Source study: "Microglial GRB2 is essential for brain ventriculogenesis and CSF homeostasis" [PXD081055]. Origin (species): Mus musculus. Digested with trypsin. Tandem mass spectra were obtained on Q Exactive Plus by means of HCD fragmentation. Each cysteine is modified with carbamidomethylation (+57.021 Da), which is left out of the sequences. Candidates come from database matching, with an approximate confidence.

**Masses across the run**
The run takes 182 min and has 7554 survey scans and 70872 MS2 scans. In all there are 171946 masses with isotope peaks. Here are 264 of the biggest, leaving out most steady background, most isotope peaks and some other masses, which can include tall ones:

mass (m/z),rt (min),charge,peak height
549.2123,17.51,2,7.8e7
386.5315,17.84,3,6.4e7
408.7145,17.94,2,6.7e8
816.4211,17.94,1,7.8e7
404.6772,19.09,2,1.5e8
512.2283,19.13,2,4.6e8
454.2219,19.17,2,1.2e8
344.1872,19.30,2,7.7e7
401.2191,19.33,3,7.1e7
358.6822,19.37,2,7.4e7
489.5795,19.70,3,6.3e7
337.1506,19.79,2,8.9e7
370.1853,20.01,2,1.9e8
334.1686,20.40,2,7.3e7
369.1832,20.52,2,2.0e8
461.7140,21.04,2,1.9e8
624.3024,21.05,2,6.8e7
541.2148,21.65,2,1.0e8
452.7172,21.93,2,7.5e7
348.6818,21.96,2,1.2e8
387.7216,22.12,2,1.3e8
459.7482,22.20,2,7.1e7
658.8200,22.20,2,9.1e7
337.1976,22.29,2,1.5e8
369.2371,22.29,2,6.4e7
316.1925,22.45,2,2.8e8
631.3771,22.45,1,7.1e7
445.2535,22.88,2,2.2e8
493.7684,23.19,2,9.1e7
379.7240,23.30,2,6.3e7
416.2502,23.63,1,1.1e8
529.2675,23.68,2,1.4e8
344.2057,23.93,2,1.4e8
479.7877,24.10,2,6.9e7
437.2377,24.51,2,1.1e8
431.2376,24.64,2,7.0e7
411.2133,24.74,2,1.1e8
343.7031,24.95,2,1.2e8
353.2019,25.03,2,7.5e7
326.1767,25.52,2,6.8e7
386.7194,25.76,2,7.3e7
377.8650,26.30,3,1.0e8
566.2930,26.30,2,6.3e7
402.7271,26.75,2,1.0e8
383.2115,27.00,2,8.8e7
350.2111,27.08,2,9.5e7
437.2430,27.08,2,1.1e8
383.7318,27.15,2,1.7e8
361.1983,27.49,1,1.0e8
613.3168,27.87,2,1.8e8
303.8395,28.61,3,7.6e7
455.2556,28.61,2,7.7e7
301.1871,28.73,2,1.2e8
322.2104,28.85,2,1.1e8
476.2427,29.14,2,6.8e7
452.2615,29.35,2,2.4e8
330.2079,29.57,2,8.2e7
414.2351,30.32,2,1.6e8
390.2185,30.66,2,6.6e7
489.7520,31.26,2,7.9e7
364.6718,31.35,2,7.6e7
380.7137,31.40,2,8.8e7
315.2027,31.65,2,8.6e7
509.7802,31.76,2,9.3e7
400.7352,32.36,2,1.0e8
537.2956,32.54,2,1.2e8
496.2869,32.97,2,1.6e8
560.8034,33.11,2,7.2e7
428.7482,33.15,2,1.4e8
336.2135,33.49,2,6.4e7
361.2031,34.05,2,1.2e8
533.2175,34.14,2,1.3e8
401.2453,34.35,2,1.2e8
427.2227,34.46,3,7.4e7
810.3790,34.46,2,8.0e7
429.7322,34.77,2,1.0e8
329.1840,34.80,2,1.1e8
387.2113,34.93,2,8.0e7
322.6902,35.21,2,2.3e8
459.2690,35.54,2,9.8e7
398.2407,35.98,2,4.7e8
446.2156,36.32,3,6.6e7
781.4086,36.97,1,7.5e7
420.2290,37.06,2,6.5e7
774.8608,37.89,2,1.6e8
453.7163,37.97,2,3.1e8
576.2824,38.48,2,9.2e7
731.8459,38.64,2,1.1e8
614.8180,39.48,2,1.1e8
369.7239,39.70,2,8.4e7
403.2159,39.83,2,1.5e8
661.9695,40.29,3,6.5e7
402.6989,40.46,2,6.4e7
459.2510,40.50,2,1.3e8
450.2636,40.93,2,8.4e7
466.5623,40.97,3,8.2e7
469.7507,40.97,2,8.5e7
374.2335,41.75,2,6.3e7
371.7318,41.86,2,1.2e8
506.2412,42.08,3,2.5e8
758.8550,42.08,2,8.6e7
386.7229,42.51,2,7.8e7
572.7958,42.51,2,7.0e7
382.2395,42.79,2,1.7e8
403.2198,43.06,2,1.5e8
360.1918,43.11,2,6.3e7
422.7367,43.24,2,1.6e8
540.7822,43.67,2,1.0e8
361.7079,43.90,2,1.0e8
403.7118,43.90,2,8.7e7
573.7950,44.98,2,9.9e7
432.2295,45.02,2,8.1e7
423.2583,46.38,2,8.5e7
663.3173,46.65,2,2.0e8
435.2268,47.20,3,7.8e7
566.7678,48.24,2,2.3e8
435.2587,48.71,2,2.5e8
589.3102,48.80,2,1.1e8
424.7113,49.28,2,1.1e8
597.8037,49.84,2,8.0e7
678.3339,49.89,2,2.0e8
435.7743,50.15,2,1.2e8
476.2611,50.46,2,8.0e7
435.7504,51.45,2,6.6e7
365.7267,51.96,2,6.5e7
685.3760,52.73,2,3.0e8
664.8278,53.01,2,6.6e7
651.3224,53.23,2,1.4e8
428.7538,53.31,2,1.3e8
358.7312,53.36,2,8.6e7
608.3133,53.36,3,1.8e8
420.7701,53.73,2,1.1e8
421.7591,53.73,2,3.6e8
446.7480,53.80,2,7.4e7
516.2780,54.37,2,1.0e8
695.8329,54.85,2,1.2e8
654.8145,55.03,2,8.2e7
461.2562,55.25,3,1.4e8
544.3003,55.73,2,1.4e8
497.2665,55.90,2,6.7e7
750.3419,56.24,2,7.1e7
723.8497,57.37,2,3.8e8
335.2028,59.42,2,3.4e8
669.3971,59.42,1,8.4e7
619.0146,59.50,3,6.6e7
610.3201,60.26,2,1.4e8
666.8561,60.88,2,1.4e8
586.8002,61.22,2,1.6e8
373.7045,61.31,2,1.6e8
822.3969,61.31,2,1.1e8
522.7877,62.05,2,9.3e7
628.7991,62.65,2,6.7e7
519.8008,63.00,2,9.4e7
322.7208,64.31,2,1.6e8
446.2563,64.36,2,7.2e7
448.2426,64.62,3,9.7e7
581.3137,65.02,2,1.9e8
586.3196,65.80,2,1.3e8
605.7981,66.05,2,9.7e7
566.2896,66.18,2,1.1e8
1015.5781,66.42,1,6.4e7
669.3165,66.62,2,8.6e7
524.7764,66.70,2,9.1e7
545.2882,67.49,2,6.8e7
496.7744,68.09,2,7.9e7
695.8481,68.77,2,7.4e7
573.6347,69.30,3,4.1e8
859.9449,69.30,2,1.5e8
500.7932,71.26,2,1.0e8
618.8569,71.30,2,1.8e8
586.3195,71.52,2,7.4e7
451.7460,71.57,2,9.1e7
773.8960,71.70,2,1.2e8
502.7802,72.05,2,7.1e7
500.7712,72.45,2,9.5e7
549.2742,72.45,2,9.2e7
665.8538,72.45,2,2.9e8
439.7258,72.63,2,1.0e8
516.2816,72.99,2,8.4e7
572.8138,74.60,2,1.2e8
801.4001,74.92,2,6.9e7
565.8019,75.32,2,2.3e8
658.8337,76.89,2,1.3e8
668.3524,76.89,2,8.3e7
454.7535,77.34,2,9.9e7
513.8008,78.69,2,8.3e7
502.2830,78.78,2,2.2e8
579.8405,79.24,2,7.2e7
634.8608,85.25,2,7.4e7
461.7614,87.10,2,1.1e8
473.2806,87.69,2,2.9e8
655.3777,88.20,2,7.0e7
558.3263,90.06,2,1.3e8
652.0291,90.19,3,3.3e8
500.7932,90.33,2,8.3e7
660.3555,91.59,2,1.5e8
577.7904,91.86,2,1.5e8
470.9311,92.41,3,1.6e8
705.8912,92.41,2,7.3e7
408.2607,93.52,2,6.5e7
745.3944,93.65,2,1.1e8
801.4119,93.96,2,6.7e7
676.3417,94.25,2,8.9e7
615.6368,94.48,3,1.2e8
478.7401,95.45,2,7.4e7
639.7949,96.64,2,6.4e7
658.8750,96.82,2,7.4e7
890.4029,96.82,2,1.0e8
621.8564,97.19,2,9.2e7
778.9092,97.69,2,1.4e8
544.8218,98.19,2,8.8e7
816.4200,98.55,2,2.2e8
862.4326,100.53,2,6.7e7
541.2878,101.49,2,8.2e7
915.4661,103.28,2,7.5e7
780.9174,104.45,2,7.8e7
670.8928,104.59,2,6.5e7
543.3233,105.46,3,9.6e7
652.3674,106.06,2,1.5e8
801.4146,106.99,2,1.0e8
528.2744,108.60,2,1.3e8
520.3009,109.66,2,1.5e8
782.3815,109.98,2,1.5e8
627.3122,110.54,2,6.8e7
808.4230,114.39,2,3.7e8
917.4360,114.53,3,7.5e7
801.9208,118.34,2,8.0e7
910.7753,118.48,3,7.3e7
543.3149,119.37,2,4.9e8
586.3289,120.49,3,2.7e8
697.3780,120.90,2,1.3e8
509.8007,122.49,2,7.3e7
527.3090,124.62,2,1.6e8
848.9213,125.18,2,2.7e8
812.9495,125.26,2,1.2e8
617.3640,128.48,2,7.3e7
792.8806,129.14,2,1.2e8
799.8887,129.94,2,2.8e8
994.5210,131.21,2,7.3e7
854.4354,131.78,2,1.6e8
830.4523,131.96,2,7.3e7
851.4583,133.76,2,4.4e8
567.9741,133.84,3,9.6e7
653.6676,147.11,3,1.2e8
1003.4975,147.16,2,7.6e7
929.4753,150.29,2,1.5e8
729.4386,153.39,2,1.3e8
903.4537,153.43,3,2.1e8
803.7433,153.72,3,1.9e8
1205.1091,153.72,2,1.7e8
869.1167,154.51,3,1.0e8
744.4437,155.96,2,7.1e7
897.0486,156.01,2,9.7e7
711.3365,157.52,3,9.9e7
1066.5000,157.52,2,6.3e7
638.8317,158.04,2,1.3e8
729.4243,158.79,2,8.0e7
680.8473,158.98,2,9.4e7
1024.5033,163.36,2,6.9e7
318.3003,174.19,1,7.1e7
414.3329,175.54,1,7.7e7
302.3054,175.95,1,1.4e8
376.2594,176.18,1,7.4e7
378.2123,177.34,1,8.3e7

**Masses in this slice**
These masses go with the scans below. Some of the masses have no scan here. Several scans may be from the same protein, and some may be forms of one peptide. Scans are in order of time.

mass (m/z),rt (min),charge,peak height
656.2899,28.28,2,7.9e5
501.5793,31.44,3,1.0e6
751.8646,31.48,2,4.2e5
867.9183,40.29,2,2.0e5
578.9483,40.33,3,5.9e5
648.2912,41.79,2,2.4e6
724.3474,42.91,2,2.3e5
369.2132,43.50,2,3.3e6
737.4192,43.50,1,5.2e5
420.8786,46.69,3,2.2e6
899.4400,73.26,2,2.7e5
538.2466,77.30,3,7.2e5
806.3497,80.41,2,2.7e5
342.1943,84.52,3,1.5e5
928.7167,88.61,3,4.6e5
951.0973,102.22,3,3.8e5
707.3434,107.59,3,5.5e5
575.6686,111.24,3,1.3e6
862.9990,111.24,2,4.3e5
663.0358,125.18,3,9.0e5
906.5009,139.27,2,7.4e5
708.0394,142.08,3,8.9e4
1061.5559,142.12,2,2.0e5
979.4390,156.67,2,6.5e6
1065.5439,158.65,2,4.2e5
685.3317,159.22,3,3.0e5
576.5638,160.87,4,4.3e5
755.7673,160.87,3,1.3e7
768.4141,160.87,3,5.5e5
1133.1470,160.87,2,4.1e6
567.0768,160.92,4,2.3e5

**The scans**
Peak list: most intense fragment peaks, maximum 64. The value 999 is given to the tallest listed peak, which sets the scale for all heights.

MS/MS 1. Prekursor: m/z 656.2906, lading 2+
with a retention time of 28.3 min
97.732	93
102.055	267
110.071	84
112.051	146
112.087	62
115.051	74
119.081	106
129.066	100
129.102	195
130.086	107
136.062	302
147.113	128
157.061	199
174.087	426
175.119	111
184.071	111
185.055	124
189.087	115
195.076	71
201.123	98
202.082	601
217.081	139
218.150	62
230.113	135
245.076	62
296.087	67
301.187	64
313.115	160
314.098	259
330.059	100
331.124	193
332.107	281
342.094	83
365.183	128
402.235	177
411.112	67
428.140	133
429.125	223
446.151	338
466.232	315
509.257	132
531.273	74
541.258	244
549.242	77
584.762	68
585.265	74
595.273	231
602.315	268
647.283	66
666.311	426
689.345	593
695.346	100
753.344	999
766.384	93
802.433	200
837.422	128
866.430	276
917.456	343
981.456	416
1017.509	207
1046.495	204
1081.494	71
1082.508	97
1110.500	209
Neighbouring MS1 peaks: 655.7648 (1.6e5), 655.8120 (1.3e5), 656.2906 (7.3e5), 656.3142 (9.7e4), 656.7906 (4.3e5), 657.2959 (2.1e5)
Candidate peptides:
1. NSEDLSAETM[+15.9949]AK (very high, 99%)
Annotation: 102.055 -> imm E | 129.102 -> y1-H2O | 130.086 -> y1-NH3 | 147.113 -> y1 | 174.087 -> a2 | 184.071 -> b2-H2O | 185.055 -> b2-NH3 | 189.087 -> int SE-CO | 201.123 -> y2-NH3 | 202.082 -> b2 | 217.081 -> int SE | 218.150 -> y2 | 245.076 -> int ED | 301.187 -> y3-CH4SO | 313.115 -> b3-H2O | 314.098 -> b3-NH3 | 331.124 -> b3 | 332.107 -> int SED | 365.183 -> y3 | 402.235 -> y4-CH4SO | 428.140 -> b4-H2O | 429.125 -> b4-NH3 | 446.151 -> b4 | 466.232 -> y4 | 531.273 -> y5-CH4SO | 595.273 -> y5 | 602.315 -> y6-CH4SO | 647.283 -> precursor-H2O++ | 666.311 -> y6 | 689.345 -> y7-CH4SO | 753.344 -> y7 | 802.433 -> y8-CH4SO | 866.430 -> y8 | 917.456 -> y9-CH4SO | 981.456 -> y9 | 1046.495 -> y10-CH4SO | 1110.500 -> y10

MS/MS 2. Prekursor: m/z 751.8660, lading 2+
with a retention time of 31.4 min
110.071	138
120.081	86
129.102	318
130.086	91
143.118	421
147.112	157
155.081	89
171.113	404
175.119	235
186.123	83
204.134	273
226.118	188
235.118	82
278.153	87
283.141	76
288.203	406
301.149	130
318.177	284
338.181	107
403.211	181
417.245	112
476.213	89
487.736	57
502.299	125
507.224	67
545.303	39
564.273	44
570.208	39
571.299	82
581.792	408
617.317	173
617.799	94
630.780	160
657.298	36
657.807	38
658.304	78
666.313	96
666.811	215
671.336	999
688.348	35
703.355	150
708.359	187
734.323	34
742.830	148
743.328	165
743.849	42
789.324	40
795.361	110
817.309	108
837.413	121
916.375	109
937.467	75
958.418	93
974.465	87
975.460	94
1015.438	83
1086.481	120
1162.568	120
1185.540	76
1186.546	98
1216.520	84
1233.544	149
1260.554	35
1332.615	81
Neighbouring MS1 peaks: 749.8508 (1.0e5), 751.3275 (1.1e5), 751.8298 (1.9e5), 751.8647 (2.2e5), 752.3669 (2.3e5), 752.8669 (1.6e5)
Candidate peptides:
1. AVVGSDHEYQVNGK (very high, 99%)
Annotation: 110.071 -> imm H | 129.102 -> y1-H2O | 130.086 -> y1-NH3 | 143.118 -> a2 | 147.112 -> y1 | 171.113 -> b2 | 186.123 -> y2-H2O | 204.134 -> y2 | 301.149 -> y3-NH3 | 318.177 -> y3 | 417.245 -> y4 | 487.736 -> y8++ | 545.303 -> y5 | 657.807 -> y12-H2O++ | 658.304 -> y12-NH3++ | 666.313 -> b7 | 666.811 -> y12++ | 708.359 -> y6 | 795.361 -> b8 | 837.413 -> y7 | 958.418 -> b9 | 974.465 -> y8 | 975.460 -> y8 isotope | 1086.481 -> b10 | 1185.540 -> b11 | 1186.546 -> b11 isotope | 1216.520 -> y11-NH3 | 1233.544 -> y11 | 1332.615 -> y12

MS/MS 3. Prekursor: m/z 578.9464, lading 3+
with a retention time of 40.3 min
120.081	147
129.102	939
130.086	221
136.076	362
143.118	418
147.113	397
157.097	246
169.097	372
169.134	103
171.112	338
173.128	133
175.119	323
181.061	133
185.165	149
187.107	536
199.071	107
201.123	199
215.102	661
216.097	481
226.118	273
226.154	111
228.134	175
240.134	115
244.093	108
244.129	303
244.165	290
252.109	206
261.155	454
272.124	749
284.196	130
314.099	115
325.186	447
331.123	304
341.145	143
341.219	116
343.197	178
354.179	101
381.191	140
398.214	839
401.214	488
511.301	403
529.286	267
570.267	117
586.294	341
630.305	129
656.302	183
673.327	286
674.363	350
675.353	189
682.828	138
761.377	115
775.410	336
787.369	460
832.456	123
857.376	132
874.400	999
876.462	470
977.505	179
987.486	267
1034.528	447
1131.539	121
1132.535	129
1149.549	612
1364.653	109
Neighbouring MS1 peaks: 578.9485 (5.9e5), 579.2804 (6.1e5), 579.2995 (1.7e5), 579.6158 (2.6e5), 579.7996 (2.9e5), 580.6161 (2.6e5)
Candidate peptides:
1. VDGVSQDGTTTYIHNK (very high, 99%)
Annotation: 129.102 -> y1-H2O | 130.086 -> y1-NH3 | 136.076 -> imm Y | 147.113 -> y1 | 157.097 -> int GV | 187.107 -> a2 | 215.102 -> b2 | 216.097 -> int SQ | 244.093 -> int QD | 244.129 -> a3 | 252.109 -> int HN | 261.155 -> y2 | 272.124 -> b3 | 331.123 -> int SQD | 381.191 -> y3-NH3 | 398.214 -> y3 | 511.301 -> y4 | 586.294 -> b6 | 630.305 -> y11-H2O++ | 674.363 -> y5 | 682.828 -> y12++ | 775.410 -> y6 | 876.462 -> y7 | 977.505 -> y8 | 1034.528 -> y9 | 1131.539 -> y10-H2O | 1132.535 -> y10-NH3 | 1149.549 -> y10 | 1364.653 -> y12

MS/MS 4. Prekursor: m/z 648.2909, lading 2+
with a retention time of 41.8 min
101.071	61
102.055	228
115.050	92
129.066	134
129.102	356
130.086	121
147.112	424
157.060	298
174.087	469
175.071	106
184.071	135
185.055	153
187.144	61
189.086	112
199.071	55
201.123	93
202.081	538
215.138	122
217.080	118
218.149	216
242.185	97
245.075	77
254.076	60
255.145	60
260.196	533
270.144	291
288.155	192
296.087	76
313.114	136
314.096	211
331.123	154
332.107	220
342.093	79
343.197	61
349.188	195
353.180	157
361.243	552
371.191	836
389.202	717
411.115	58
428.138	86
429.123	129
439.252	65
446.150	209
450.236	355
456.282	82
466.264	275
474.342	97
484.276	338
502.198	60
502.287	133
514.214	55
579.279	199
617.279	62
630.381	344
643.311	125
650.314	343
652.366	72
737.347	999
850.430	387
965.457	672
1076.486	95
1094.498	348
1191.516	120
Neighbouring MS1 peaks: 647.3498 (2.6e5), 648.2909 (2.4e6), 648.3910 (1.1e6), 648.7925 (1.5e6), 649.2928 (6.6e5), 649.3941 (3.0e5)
Compared with scan 1, the neutral mass is about 16.00 Da lighter. Recurring here: scan 1's b2, b3, b4, y1 and y2. Shifted by that mass: scan 1's y3 to 349.188, y4 to 450.236, y5 to 579.279, y6 to 650.314, y7 to 737.347.
Candidate peptides:
1. NSEDLSAETMAK (very high, 99%)
Annotation: 102.055 -> imm E | 129.102 -> y1-H2O | 130.086 -> y1-NH3 | 147.112 -> y1 | 174.087 -> a2 | 184.071 -> b2-H2O | 185.055 -> b2-NH3 | 189.086 -> int SE-CO | 199.071 -> int SE-H2O | 201.123 -> y2-NH3 | 202.081 -> b2 | 217.080 -> int SE | 218.149 -> y2 | 245.075 -> int ED | 313.114 -> b3-H2O | 314.096 -> b3-NH3 | 331.123 -> b3 | 332.107 -> int SED | 349.188 -> y3 | 428.138 -> b4-H2O | 429.123 -> b4-NH3 | 446.150 -> b4 | 450.236 -> y4 | 579.279 -> y5 | 650.314 -> y6 | 737.347 -> y7 | 850.430 -> y8 | 965.457 -> y9 | 1076.486 -> y10-H2O | 1094.498 -> y10

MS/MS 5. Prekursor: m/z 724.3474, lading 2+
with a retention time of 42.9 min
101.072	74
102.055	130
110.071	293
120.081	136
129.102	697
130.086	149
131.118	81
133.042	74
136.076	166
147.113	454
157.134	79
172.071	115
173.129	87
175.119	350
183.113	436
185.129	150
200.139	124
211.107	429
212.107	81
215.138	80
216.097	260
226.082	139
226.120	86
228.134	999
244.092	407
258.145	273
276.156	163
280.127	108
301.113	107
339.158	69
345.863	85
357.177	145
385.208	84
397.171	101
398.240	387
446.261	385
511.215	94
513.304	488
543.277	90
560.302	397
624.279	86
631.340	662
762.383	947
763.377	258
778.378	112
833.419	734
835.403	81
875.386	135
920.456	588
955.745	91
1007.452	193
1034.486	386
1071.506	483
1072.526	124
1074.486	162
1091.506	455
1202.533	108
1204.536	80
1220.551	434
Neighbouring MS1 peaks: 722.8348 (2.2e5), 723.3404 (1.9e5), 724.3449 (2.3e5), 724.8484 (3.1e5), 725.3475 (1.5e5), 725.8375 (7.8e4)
Candidate peptides:
1. LNEGNSAMANGIEK (very high, 99%)
Annotation: 102.055 -> imm E | 129.102 -> y1-H2O | 130.086 -> y1-NH3 | 147.113 -> y1 | 172.071 -> int GN | 200.139 -> a2 | 211.107 -> b2-NH3 | 216.097 -> int NE-CO | 226.082 -> int NE-H2O | 228.134 -> b2 | 244.092 -> int NE | 258.145 -> y2-H2O | 276.156 -> y2 | 301.113 -> int NEG | 357.177 -> b3 | 397.171 -> b4-NH3 | 446.261 -> y4 | 511.215 -> b5-NH3 | 543.277 -> y5-NH3 | 560.302 -> y5 | 631.340 -> y6 | 762.383 -> y7 | 833.419 -> y8 | 920.456 -> y9 | 1034.486 -> y10 | 1074.486 -> y11-NH3 | 1091.506 -> y11 | 1202.533 -> y12-H2O | 1220.551 -> y12

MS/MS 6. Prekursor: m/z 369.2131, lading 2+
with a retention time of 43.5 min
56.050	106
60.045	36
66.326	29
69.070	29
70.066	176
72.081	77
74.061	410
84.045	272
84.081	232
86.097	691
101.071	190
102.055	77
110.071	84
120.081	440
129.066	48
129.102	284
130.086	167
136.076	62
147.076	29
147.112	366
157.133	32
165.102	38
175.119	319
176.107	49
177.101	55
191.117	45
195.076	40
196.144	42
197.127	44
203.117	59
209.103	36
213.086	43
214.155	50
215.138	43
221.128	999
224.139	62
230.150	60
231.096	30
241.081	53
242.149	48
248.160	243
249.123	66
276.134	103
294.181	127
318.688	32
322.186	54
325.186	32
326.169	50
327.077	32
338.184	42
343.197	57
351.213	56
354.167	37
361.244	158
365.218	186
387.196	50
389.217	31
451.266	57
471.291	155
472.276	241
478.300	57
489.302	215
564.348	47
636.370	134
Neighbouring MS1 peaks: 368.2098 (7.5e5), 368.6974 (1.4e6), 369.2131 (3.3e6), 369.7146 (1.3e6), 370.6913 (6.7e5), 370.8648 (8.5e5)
Candidate peptides:
1. TFAGLTK (high, 95%)
Annotation: 74.061 -> a1 | 84.081 -> imm K-NH3 | 86.097 -> imm L/I | 101.071 -> int AG-CO | 120.081 -> imm F | 129.066 -> int AG | 129.102 -> y1-H2O | 130.086 -> y1-NH3 | 147.112 -> y1 | 197.127 -> int LT-H2O | 215.138 -> int LT | 221.128 -> a2 | 230.150 -> y2-H2O | 242.149 -> int AGL | 248.160 -> y2 | 249.123 -> b2 | 276.134 -> int FAG | 318.688 -> y6++ | 343.197 -> int AGLT | 361.244 -> y3 | 389.217 -> int FAGL | 471.291 -> y5-H2O | 472.276 -> y5-NH3 | 489.302 -> y5 | 636.370 -> y6

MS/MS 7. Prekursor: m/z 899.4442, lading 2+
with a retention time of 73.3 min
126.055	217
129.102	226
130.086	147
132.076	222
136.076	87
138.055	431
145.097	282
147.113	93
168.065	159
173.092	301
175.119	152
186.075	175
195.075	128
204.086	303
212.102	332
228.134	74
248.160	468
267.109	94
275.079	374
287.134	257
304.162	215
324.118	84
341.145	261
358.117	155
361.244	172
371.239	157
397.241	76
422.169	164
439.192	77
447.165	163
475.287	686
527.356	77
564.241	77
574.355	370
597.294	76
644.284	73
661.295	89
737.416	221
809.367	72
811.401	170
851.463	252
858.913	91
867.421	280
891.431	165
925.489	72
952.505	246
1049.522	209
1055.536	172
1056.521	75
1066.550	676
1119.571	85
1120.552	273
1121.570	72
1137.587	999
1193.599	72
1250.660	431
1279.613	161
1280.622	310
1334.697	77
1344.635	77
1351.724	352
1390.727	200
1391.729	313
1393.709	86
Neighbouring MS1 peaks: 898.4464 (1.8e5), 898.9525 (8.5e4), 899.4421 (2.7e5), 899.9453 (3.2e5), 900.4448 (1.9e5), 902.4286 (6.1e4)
Candidate peptides:
1. TANCTLANTNYVNITK (very high, 99%)
Annotation: 129.102 -> y1-H2O | 130.086 -> y1-NH3 | 136.076 -> imm Y | 145.097 -> a2 | 147.113 -> y1 | 173.092 -> b2 | 228.134 -> int NI | 248.160 -> y2 | 275.079 -> int NC | 287.134 -> b3 | 361.244 -> y3 | 447.165 -> b4 | 475.287 -> y4 | 574.355 -> y5 | 661.295 -> b6 | 737.416 -> y6 | 851.463 -> y7 | 952.505 -> y8 | 1049.522 -> y9-NH3 | 1066.550 -> y9 | 1119.571 -> y10-H2O | 1120.552 -> y10-NH3 | 1137.587 -> y10 | 1250.660 -> y11 | 1334.697 -> y12-NH3 | 1351.724 -> y12

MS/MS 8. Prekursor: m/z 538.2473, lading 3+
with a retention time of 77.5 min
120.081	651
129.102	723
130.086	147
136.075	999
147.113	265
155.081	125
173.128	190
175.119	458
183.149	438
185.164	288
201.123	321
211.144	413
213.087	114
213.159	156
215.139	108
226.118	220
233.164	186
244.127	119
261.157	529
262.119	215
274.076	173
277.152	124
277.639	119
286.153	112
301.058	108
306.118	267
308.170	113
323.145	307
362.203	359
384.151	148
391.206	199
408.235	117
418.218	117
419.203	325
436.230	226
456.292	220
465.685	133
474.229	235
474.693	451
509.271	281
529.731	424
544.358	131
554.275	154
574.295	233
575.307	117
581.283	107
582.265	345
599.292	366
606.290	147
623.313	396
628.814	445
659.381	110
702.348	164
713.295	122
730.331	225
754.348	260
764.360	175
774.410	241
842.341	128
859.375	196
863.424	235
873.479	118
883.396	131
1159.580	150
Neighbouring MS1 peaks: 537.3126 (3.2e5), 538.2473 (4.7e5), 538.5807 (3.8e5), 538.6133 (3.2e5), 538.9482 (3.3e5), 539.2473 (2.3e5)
Candidate peptides:
1. QGHIYMEMNFTNK (very high, 99%)
Annotation: 120.081 -> imm F | 129.102 -> y1-H2O | 130.086 -> y1-NH3 | 136.075 -> imm Y | 147.113 -> y1 | 244.127 -> y2-NH3 | 261.157 -> y2 | 262.119 -> int NF | 277.152 -> int IY | 306.118 -> b3-NH3 | 308.170 -> int GHI | 323.145 -> b3 | 362.203 -> y3 | 408.235 -> a4 | 418.218 -> b4-H2O | 419.203 -> b4-NH3 | 436.230 -> b4 | 509.271 -> y4 | 581.283 -> b5-H2O | 582.265 -> b5-NH3 | 599.292 -> b5 | 606.290 -> y5-NH3 | 623.313 -> y5 | 730.331 -> b6 | 754.348 -> y6 | 842.341 -> b7-NH3 | 859.375 -> b7 | 883.396 -> y7

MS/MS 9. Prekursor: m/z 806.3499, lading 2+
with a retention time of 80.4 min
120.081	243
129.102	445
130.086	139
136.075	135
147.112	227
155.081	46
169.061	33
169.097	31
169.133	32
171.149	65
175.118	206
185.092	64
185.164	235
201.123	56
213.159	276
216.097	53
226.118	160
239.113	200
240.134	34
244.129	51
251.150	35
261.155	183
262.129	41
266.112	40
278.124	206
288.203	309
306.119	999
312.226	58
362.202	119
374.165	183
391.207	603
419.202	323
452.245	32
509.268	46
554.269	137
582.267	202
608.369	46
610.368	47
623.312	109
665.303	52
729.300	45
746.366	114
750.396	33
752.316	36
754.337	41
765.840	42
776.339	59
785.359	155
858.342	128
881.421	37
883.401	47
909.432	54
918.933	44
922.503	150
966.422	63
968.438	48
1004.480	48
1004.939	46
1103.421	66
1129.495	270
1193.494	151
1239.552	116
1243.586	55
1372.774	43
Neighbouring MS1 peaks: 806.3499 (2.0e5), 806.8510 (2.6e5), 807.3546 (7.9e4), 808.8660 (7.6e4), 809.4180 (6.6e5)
Compared with scan 8, this peptide measures about 1.03 Da lighter. Recurring here: scan 8's y1, y2, y3, y4, y5 and y7. Shifted by that mass: that scan's b6 to 729.300, b7 to 858.342.
Candidate peptides:
1. [-17.0265]-QGHIYM[+15.9949]EMNFTNK (very high, 99%)
Annotation: 120.081 -> imm F | 129.102 -> y1-H2O | 130.086 -> y1-NH3 | 136.075 -> imm Y | 147.112 -> y1 | 169.061 -> b2 | 216.097 -> int TN | 244.129 -> y2-NH3 | 251.150 -> int HI | 261.155 -> y2 | 278.124 -> a3 | 306.119 -> b3 | 362.202 -> y3 | 391.207 -> a4 | 419.202 -> b4 | 509.268 -> y4 | 554.269 -> a5 | 582.267 -> b5 | 623.312 -> y5 | 665.303 -> b6-CH4SO | 729.300 -> b6 | 858.342 -> b7 | 883.401 -> y7 | 1103.421 -> b9 | 1129.495 -> y9-CH4SO | 1193.494 -> y9

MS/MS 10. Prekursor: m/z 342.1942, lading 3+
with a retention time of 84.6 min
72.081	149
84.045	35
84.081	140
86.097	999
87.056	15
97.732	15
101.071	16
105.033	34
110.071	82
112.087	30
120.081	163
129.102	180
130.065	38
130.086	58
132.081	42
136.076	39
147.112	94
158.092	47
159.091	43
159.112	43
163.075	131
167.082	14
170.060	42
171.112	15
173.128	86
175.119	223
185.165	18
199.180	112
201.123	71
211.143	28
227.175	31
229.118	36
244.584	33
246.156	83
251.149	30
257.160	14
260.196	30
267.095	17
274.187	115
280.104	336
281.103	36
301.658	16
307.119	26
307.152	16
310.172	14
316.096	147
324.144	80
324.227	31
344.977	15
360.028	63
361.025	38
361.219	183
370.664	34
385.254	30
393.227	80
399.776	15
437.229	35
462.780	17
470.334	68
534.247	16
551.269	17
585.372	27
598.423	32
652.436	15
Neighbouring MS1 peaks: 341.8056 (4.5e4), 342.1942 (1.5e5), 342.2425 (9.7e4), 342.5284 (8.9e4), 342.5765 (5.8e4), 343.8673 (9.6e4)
Candidate peptides:
1. WHLNLSVR (very high, 99%)
Annotation: 72.081 -> imm V | 86.097 -> imm L/I | 87.056 -> imm N | 110.071 -> imm H | 112.087 -> imm R-NH3 | 158.092 -> y1-NH3 | 159.091 -> imm W | 173.128 -> int LS-CO | 175.119 -> y1 | 201.123 -> int LS | 251.149 -> int HL | 257.160 -> y2-NH3 | 274.187 -> y2 | 324.144 -> b2 | 361.219 -> y3 | 437.229 -> b3 | 534.247 -> b4-NH3 | 551.269 -> b4

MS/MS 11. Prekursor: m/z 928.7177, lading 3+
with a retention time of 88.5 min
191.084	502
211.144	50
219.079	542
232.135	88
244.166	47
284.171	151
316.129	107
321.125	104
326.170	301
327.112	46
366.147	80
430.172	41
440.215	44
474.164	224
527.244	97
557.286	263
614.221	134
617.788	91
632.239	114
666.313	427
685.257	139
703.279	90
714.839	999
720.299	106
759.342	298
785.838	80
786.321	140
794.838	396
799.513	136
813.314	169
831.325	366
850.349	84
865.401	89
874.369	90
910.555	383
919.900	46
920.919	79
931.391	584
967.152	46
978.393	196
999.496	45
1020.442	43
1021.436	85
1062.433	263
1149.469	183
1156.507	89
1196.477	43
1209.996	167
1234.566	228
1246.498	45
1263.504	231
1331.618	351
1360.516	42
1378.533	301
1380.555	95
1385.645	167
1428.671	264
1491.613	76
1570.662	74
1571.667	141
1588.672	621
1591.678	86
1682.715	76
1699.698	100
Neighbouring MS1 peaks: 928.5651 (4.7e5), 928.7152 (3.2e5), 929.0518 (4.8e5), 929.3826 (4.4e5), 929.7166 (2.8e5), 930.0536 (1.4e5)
Candidate peptides:
1. SMFPSCEGTAQPLDNSMGDSDCLHK (very high, 99%)
Annotation: 191.084 -> a2 | 211.144 -> int PL | 219.079 -> b2 | 284.171 -> y2 | 326.170 -> int PLD | 366.147 -> b3 | 440.215 -> int PLDN | 474.164 -> int PSCE | 527.244 -> int PLDNS | 557.286 -> y4 | 759.342 -> y6 | 785.838 -> y14-H2O++ | 786.321 -> y14-NH3++ | 794.838 -> y14++ | 850.349 -> y15-NH3++ | 874.369 -> y7 | 931.391 -> y8 | 1062.433 -> y9 | 1149.469 -> y10 | 1196.477 -> b11 | 1209.996 -> y22++ | 1263.504 -> y11 | 1360.516 -> y12-H2O | 1378.533 -> y12 | 1491.613 -> y13 | 1570.662 -> y14-H2O | 1588.672 -> y14 | 1699.698 -> y15-NH3

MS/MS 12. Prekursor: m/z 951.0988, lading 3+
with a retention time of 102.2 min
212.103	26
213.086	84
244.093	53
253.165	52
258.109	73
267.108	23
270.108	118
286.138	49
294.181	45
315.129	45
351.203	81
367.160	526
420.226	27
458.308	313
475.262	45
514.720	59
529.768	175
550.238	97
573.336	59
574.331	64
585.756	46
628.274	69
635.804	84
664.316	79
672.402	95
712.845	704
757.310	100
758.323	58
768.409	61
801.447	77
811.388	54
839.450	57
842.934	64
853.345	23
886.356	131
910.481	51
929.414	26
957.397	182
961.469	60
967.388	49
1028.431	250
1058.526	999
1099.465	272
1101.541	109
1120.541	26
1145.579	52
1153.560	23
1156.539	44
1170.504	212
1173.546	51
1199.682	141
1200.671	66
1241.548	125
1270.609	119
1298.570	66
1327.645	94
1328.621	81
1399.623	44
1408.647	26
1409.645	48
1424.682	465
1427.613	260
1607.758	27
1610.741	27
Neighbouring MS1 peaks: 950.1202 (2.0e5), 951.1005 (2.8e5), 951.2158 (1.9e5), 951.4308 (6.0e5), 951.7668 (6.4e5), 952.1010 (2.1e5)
Candidate peptides:
1. FVDEHEEAAAAAGEPGPDPCEVDGLLR (very high, 99%)
Annotation: 213.086 -> int PD | 258.109 -> int AGE | 267.108 -> int EH | 270.108 -> int GPD | 286.138 -> int DGL | 367.160 -> int PGPD | 458.308 -> y4 | 514.720 -> b9++ | 529.768 -> y9++ | 550.238 -> b10++ | 573.336 -> y5 | 585.756 -> b11++ | 628.274 -> b5 | 635.804 -> y11++ | 664.316 -> y12++ | 672.402 -> y6 | 712.845 -> y13++ | 757.310 -> b6 | 801.447 -> y7 | 886.356 -> b7 | 957.397 -> b8 | 961.469 -> y8 | 1028.431 -> b9 | 1058.526 -> y9 | 1099.465 -> b10 | 1156.539 -> y10-NH3 | 1170.504 -> b11 | 1173.546 -> y10 | 1241.548 -> b12 | 1270.609 -> y11 | 1298.570 -> b13 | 1327.645 -> y12 | 1424.682 -> y13 | 1427.613 -> b14 | 1610.741 -> y15

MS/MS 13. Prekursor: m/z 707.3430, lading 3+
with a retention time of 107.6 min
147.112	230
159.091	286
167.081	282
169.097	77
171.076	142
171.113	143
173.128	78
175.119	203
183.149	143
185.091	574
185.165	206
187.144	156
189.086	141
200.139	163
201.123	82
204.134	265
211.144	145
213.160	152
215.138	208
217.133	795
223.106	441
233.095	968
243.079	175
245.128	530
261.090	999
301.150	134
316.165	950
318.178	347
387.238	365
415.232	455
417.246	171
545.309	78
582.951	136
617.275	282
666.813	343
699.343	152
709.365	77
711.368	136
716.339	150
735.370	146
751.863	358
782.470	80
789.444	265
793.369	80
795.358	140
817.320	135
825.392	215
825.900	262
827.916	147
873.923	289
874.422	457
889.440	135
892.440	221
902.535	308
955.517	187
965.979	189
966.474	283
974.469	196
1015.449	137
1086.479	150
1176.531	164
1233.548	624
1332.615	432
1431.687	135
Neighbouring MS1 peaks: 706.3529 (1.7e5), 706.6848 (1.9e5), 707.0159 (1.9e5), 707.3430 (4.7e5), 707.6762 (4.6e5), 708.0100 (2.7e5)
Compared with scan 2, the neutral mass is about 617.29 Da heavier. Recurring here: scan 2's y2, y3, y4, y5, y8, y11, y12 and y12++.
Candidate peptides:
1. EMIPFAVVGSDHEYQVNGK (very high, 99%)
Annotation: 147.112 -> y1 | 204.134 -> y2 | 233.095 -> a2 | 243.079 -> b2-H2O | 261.090 -> b2 | 301.150 -> y3-NH3 | 316.165 -> int PFA | 318.178 -> y3 | 415.232 -> int PFAV | 417.246 -> y4 | 545.309 -> y5 | 582.951 -> y16+++ | 617.275 -> y11++ | 666.813 -> y12++ | 716.339 -> y13++ | 751.863 -> y14++ | 825.392 -> y15++ | 825.900 -> y15++ isotope | 873.923 -> y16++ | 874.422 -> y16++ isotope | 974.469 -> y8 | 1176.531 -> y10 | 1233.548 -> y11 | 1332.615 -> y12 | 1431.687 -> y13

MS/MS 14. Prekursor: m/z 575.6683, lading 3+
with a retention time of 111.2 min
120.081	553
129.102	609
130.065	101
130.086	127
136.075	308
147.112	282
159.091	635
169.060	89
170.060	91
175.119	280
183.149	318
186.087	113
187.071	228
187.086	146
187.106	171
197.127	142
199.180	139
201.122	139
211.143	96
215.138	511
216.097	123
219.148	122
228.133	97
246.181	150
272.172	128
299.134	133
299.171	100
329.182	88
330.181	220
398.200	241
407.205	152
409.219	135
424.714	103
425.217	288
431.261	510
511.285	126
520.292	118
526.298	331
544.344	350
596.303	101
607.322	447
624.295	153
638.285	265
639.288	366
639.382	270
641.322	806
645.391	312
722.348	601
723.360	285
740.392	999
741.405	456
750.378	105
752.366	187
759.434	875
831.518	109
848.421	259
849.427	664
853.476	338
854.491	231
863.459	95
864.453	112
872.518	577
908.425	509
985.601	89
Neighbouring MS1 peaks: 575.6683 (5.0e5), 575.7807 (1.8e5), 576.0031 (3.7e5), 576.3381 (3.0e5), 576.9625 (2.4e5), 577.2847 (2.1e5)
Candidate peptides:
1. DVKPSNVLINTLGQVK (very high, 99%)
Annotation: 129.102 -> y1-H2O | 130.086 -> y1-NH3 | 147.112 -> y1 | 187.106 -> a2 | 246.181 -> y2 | 299.134 -> int PSN | 299.171 -> int LGQ | 329.182 -> int INT | 398.200 -> int PSNV | 431.261 -> y4 | 511.285 -> int PSNVL | 544.344 -> y5 | 624.295 -> b6-NH3 | 641.322 -> b6 | 645.391 -> y6 | 723.360 -> b7-NH3 | 740.392 -> b7 | 759.434 -> y7 | 853.476 -> b8 | 872.518 -> y8 | 985.601 -> y9

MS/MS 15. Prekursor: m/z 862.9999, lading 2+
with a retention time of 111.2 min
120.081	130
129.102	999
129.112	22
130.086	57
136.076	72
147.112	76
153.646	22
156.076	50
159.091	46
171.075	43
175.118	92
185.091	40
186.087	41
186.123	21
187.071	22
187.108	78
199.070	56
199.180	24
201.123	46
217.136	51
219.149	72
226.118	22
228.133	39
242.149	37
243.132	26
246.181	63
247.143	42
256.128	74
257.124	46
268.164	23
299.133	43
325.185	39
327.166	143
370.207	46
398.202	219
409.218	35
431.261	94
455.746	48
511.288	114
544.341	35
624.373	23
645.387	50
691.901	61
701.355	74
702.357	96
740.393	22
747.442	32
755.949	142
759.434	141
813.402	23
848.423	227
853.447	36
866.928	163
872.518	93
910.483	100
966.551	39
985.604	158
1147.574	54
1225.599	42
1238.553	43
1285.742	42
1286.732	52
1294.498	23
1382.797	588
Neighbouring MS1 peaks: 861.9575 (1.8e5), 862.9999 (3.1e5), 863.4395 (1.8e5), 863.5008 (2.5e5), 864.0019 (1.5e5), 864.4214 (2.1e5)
Same neutral mass as scan 14, in a different charge state and at about the same time. The peaks in common include scan 14's y1, y2, y4, y5, y6, y7, y8 and y9.
Candidate peptides:
1. DVKPSNVLINTLGQVK (very high, 99%)
Annotation: 129.102 -> y1-H2O | 130.086 -> y1-NH3 | 147.112 -> y1 | 187.108 -> a2 | 246.181 -> y2 | 299.133 -> int PSN | 325.185 -> b3-H2O | 398.202 -> int PSNV | 431.261 -> y4 | 511.288 -> int PSNVL | 544.341 -> y5 | 624.373 -> int PSNVLI | 645.387 -> y6 | 691.901 -> y13++ | 740.393 -> b7 | 747.442 -> y14-NH3++ | 755.949 -> y14++ | 759.434 -> y7 | 872.518 -> y8 | 966.551 -> b9 | 985.604 -> y9 | 1285.742 -> y12 | 1382.797 -> y13

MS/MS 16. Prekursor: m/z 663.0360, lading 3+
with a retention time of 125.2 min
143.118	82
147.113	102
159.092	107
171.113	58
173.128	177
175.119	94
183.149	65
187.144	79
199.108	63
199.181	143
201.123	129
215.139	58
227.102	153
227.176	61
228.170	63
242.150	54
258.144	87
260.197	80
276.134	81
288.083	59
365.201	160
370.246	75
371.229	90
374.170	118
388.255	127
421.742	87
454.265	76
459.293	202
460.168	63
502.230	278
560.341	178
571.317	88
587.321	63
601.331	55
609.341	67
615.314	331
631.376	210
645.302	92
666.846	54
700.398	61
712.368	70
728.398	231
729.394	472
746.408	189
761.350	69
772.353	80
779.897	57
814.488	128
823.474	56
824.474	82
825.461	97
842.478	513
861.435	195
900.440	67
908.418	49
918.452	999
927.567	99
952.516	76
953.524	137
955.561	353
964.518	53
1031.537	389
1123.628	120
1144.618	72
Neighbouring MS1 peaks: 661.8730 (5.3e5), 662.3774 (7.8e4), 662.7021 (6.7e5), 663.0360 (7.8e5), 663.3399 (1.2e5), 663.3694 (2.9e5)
Candidate peptides: unassigned

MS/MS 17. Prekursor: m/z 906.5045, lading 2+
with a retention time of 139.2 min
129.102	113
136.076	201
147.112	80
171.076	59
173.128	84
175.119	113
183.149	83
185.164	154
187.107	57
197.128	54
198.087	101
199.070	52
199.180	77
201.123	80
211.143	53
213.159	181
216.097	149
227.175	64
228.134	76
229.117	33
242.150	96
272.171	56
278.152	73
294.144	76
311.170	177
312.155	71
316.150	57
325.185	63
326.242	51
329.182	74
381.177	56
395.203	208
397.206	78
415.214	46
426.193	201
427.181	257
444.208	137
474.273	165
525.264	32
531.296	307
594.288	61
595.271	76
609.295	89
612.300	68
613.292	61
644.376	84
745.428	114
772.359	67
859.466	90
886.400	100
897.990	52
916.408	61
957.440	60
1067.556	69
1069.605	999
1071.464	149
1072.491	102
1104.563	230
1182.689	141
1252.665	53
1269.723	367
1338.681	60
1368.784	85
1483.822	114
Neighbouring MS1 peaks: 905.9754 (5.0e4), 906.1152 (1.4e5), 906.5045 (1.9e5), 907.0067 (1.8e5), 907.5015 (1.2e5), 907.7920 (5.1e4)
Candidate peptides:
1. QSIDVSLPLNTLGPVMK (very high, 99%)
Annotation: 129.102 -> y1-H2O | 147.112 -> y1 | 173.128 -> int SI-CO | 183.149 -> int LP-CO | 187.107 -> int VS | 197.128 -> int PV | 198.087 -> b2-H2O | 199.070 -> b2-NH3 | 201.123 -> int SI | 211.143 -> int LP | 216.097 -> b2 | 228.134 -> int LN | 229.117 -> int ID | 278.152 -> y2 | 311.170 -> b3-H2O | 312.155 -> b3-NH3 | 316.150 -> int SID | 325.185 -> int PLN | 329.182 -> b3 | 426.193 -> b4-H2O | 427.181 -> b4-NH3 | 444.208 -> b4 | 474.273 -> y4 | 525.264 -> b5-H2O | 531.296 -> y5 | 612.300 -> b6-H2O | 644.376 -> y6 | 745.428 -> y7 | 859.466 -> y8 | 897.990 -> precursor-NH3++ | 1069.605 -> y10 | 1182.689 -> y11 | 1269.723 -> y12 | 1368.784 -> y13 | 1483.822 -> y14

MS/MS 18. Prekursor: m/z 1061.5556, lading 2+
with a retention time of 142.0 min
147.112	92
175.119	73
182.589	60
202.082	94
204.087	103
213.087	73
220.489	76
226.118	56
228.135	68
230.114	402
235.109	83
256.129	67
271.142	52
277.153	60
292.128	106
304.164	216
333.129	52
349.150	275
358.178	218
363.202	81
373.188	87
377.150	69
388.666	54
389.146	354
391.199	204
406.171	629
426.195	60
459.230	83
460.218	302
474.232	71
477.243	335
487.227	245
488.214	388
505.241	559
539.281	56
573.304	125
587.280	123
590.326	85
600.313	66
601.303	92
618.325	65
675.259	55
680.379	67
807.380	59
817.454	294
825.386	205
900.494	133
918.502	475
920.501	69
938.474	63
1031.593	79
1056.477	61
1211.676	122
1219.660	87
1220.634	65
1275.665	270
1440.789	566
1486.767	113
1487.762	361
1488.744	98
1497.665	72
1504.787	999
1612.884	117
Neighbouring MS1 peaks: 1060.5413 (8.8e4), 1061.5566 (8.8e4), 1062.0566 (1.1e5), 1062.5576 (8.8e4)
Candidate peptides:
1. NSFGVIPSTPLAIHTPLM[+15.9949]PN (very high, 99%)
Annotation: 202.082 -> b2 | 213.087 -> y2-NH3 | 230.114 -> y2 | 235.109 -> int SF | 292.128 -> int SFG | 304.164 -> int FGV | 349.150 -> b3 | 358.178 -> int PLM[+15.9949] | 377.150 -> y3 | 389.146 -> b4-NH3 | 391.199 -> int SFGV | 406.171 -> b4 | 459.230 -> int TPLM[+15.9949] | 477.243 -> a5 | 487.227 -> b5-H2O | 488.214 -> b5-NH3 | 505.241 -> b5 | 587.280 -> y5 | 590.326 -> a6 | 600.313 -> b6-H2O | 601.303 -> b6-NH3 | 618.325 -> b6 | 807.380 -> y7-H2O | 825.386 -> y7 | 938.474 -> y8 | 1219.660 -> y11 | 1440.789 -> y14-CH4SO | 1486.767 -> y14-H2O | 1487.762 -> y14-NH3 | 1504.787 -> y14

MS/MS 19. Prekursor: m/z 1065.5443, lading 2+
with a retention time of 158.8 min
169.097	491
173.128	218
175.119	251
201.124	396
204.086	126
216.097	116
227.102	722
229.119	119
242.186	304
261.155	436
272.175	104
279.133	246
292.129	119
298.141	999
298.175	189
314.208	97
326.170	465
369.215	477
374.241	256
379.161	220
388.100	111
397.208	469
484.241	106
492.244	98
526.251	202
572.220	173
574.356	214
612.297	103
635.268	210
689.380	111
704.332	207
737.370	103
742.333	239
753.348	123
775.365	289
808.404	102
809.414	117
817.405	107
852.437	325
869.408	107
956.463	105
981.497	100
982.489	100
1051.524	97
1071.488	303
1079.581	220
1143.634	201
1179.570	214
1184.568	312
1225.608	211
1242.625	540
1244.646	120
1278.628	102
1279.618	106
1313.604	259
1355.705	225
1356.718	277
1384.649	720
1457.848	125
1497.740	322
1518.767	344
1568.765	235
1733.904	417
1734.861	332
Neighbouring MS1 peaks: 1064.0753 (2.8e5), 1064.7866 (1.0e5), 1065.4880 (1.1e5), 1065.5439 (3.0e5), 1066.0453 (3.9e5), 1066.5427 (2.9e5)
Candidate peptides:
1. APEVSQYIYQVYDSILKN (very high, 99%)
Annotation: 169.097 -> b2 | 261.155 -> y2 | 298.141 -> b3 | 314.208 -> int SIL | 326.170 -> int PEV | 369.215 -> a4 | 374.241 -> y3 | 379.161 -> int SQY | 397.208 -> b4 | 484.241 -> b5 | 492.244 -> int SQYI | 574.356 -> y5 | 612.297 -> b6 | 689.380 -> y6 | 775.365 -> b7 | 852.437 -> y7 | 981.497 -> y16++ | 1051.524 -> b9 | 1079.581 -> y9 | 1179.570 -> b10 | 1225.608 -> y10-NH3 | 1242.625 -> y10 | 1278.628 -> b11 | 1355.705 -> y11 | 1356.718 -> y11 isotope | 1518.767 -> y12 | 1733.904 -> y14

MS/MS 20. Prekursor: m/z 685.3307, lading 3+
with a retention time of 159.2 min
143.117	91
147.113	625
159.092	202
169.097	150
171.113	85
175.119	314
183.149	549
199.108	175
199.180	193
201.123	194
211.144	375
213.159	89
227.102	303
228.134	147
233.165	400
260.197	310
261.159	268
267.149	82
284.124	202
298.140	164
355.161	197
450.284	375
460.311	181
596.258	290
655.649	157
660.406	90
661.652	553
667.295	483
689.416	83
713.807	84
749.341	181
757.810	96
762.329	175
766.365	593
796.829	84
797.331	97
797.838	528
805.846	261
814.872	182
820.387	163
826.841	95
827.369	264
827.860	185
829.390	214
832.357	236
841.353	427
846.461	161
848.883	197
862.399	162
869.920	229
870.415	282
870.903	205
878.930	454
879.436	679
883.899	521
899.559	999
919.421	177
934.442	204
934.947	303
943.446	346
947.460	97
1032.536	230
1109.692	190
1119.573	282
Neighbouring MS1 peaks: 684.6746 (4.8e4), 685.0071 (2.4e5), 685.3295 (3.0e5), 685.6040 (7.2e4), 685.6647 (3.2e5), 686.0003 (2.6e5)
Candidate peptides:
1. APEVSQYIYQVYDSILK with a calcium ion in place of two protons (+37.947 Da) (unlocalised) (very low, 30%)
2. something unlisted (moderate, 70%)
Annotation: 147.113 -> y1 | 169.097 -> b2 | 260.197 -> y2 | 298.140 -> b3 | 460.311 -> y4 | 596.258 -> y5-NH3 | 661.652 -> y16+++ | 820.387 -> y13-H2O++ | 829.390 -> y13++ | 869.920 -> y14-H2O++ | 870.415 -> y14-NH3++ | 878.930 -> y14++ | 879.436 -> y14++ isotope | 934.442 -> y15-H2O++ | 934.947 -> y15-NH3++ | 943.446 -> y15++

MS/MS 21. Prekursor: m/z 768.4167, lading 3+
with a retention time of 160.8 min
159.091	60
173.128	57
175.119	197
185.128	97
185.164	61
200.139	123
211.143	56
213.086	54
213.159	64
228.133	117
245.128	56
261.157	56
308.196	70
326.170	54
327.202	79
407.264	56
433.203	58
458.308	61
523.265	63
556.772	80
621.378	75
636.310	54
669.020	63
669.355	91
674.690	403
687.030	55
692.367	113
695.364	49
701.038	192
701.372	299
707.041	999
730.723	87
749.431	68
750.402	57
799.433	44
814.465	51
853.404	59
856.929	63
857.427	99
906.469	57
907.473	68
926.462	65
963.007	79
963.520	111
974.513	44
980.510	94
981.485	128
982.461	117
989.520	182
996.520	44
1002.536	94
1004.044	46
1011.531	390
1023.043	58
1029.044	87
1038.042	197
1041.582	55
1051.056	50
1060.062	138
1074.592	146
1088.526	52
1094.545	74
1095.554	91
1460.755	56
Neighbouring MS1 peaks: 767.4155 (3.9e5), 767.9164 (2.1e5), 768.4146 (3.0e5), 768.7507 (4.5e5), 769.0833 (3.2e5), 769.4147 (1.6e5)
Candidate peptides:
1. LAPPLVTLLSGEPEVQYVALR + a calcium ion in place of two protons (+37.947 Da) (site open) (high, 90%)
Annotation: 175.119 -> y1 | 185.128 -> b2 | 308.196 -> int PPL | 326.170 -> int PEV | 407.264 -> int PPLV | 458.308 -> y4 | 674.690 -> y18+++ | 707.041 -> y19+++ | 730.723 -> y20+++ | 749.431 -> y6 | 856.929 -> y15++ | 857.427 -> y15++ isotope | 906.469 -> y16++ | 963.007 -> y17++ | 1002.536 -> y18-H2O++ | 1011.531 -> y18++ | 1051.056 -> y19-H2O++ | 1060.062 -> y19++ | 1074.592 -> y9

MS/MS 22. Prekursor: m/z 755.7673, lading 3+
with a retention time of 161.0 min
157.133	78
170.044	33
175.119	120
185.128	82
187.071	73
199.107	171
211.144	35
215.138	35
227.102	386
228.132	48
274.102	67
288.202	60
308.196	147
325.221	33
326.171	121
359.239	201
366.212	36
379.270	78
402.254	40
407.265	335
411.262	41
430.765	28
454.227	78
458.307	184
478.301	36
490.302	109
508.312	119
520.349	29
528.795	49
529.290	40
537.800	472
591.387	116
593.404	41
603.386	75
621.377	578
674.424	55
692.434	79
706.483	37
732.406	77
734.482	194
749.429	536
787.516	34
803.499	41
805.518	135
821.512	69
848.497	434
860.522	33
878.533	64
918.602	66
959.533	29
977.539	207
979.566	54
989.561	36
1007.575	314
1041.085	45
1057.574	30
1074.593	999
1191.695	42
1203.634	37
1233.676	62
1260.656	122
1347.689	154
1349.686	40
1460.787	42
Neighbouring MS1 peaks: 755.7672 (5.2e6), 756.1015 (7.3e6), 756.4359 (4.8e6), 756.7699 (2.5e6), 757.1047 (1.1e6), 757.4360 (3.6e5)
Relative to scan 21, the neutral mass is about 37.95 Da lighter. The peaks in common include scan 21's b2, y1, y4, y6 and y9. Shifted by that mass, divided by the ion's charge: scan 21's y19++ to 1041.085.
Candidate peptides:
1. LAPPLVTLLSGEPEVQYVALR (very high, 99%)
Annotation: 157.133 -> a2 | 175.119 -> y1 | 185.128 -> b2 | 187.071 -> int GE | 199.107 -> int EP-CO | 211.144 -> int PL | 215.138 -> int TL | 227.102 -> int EP | 228.132 -> int VQ | 274.102 -> int SGE | 288.202 -> y2 | 308.196 -> int PPL | 326.171 -> int PEV | 359.239 -> y3 | 407.265 -> int PPLV | 411.262 -> int PLVT | 454.227 -> int PEVQ | 458.307 -> y4 | 508.312 -> int PPLVT | 528.795 -> y9-H2O++ | 529.290 -> y9-NH3++ | 537.800 -> y9++ | 591.387 -> b6 | 621.377 -> y5 | 674.424 -> b7-H2O | 692.434 -> b7 | 732.406 -> y6-NH3 | 749.429 -> y6 | 805.518 -> b8 | 848.497 -> y7 | 918.602 -> b9 | 959.533 -> y8-H2O | 977.539 -> y8 | 1041.085 -> y19++ | 1057.574 -> y9-NH3 | 1074.593 -> y9 | 1191.695 -> b12 | 1203.634 -> y10 | 1260.656 -> y11 | 1347.689 -> y12

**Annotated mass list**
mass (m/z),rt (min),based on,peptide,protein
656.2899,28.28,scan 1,NSEDLSAETM[+15.9949]AK,Ppme1
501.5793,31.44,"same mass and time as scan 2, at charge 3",AVVGSDHEYQVNGK,Septin9
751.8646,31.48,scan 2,AVVGSDHEYQVNGK,Septin9
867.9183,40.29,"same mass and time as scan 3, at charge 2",VDGVSQDGTTTYIHNK,Tmem181a
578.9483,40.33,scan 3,VDGVSQDGTTTYIHNK,Tmem181a
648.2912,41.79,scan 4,NSEDLSAETMAK,Ppme1
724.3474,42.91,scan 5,LNEGNSAMANGIEK,Septin9
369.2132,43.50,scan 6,TFAGLTK,Elfn1
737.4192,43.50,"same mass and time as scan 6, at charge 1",TFAGLTK,Elfn1
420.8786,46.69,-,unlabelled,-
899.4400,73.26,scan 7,TANCTLANTNYVNITK,Kcna2
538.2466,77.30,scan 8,QGHIYMEMNFTNK,Ap2b1
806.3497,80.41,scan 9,[-17.0265]-QGHIYM[+15.9949]EMNFTNK,Ap2b1
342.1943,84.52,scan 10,WHLNLSVR,Rabgap1
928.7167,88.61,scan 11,SMFPSCEGTAQPLDNSMGDSDCLHK,Cnr1
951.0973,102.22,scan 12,FVDEHEEAAAAAGEPGPDPCEVDGLLR,Arpc5l
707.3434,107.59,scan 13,EMIPFAVVGSDHEYQVNGK,Septin9
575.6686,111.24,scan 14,DVKPSNVLINTLGQVK,Map2k6
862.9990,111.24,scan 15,DVKPSNVLINTLGQVK,Map2k6
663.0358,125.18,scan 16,unlabelled,-
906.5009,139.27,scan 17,QSIDVSLPLNTLGPVMK,Ap2b1
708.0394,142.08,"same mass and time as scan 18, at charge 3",NSFGVIPSTPLAIHTPLM[+15.9949]PN,Ap2b1
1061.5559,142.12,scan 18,NSFGVIPSTPLAIHTPLM[+15.9949]PN,Ap2b1
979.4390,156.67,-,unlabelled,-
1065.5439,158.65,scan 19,APEVSQYIYQVYDSILKN,Ap2b1
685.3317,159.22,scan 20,APEVSQYIYQVYDSILK with a calcium ion in place of two protons (+37.947 Da) (unlocalised) (only a guess),"Ap2b1, if the peptide is right"
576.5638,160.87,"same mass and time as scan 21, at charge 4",LAPPLVTLLSGEPEVQYVALR with a calcium ion in place of two protons (+37.947 Da) (unlocalised),Ap2b1
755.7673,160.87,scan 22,LAPPLVTLLSGEPEVQYVALR,Ap2b1
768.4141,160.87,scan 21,LAPPLVTLLSGEPEVQYVALR + a calcium ion in place of two protons (+37.947 Da) (site open),Ap2b1
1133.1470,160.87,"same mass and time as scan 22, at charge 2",LAPPLVTLLSGEPEVQYVALR,Ap2b1
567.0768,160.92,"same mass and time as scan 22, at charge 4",LAPPLVTLLSGEPEVQYVALR,Ap2b1

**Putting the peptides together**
- Scans 2, 5 and 13: 3 peptides of Septin-9 (Septin9, Q80UG5). These scans cover residues 491-509 and 563-576 of its 583 residues.
- Scans 8, 9, 17, 18, 19, 21 and 22: 5 peptides of AP-2 complex subunit beta (Ap2b1, Q9DBG3). These scans cover residues 284-304, 733-745, 760-796 and 920-937 of its 937 residues. Scan 20 may belong here too.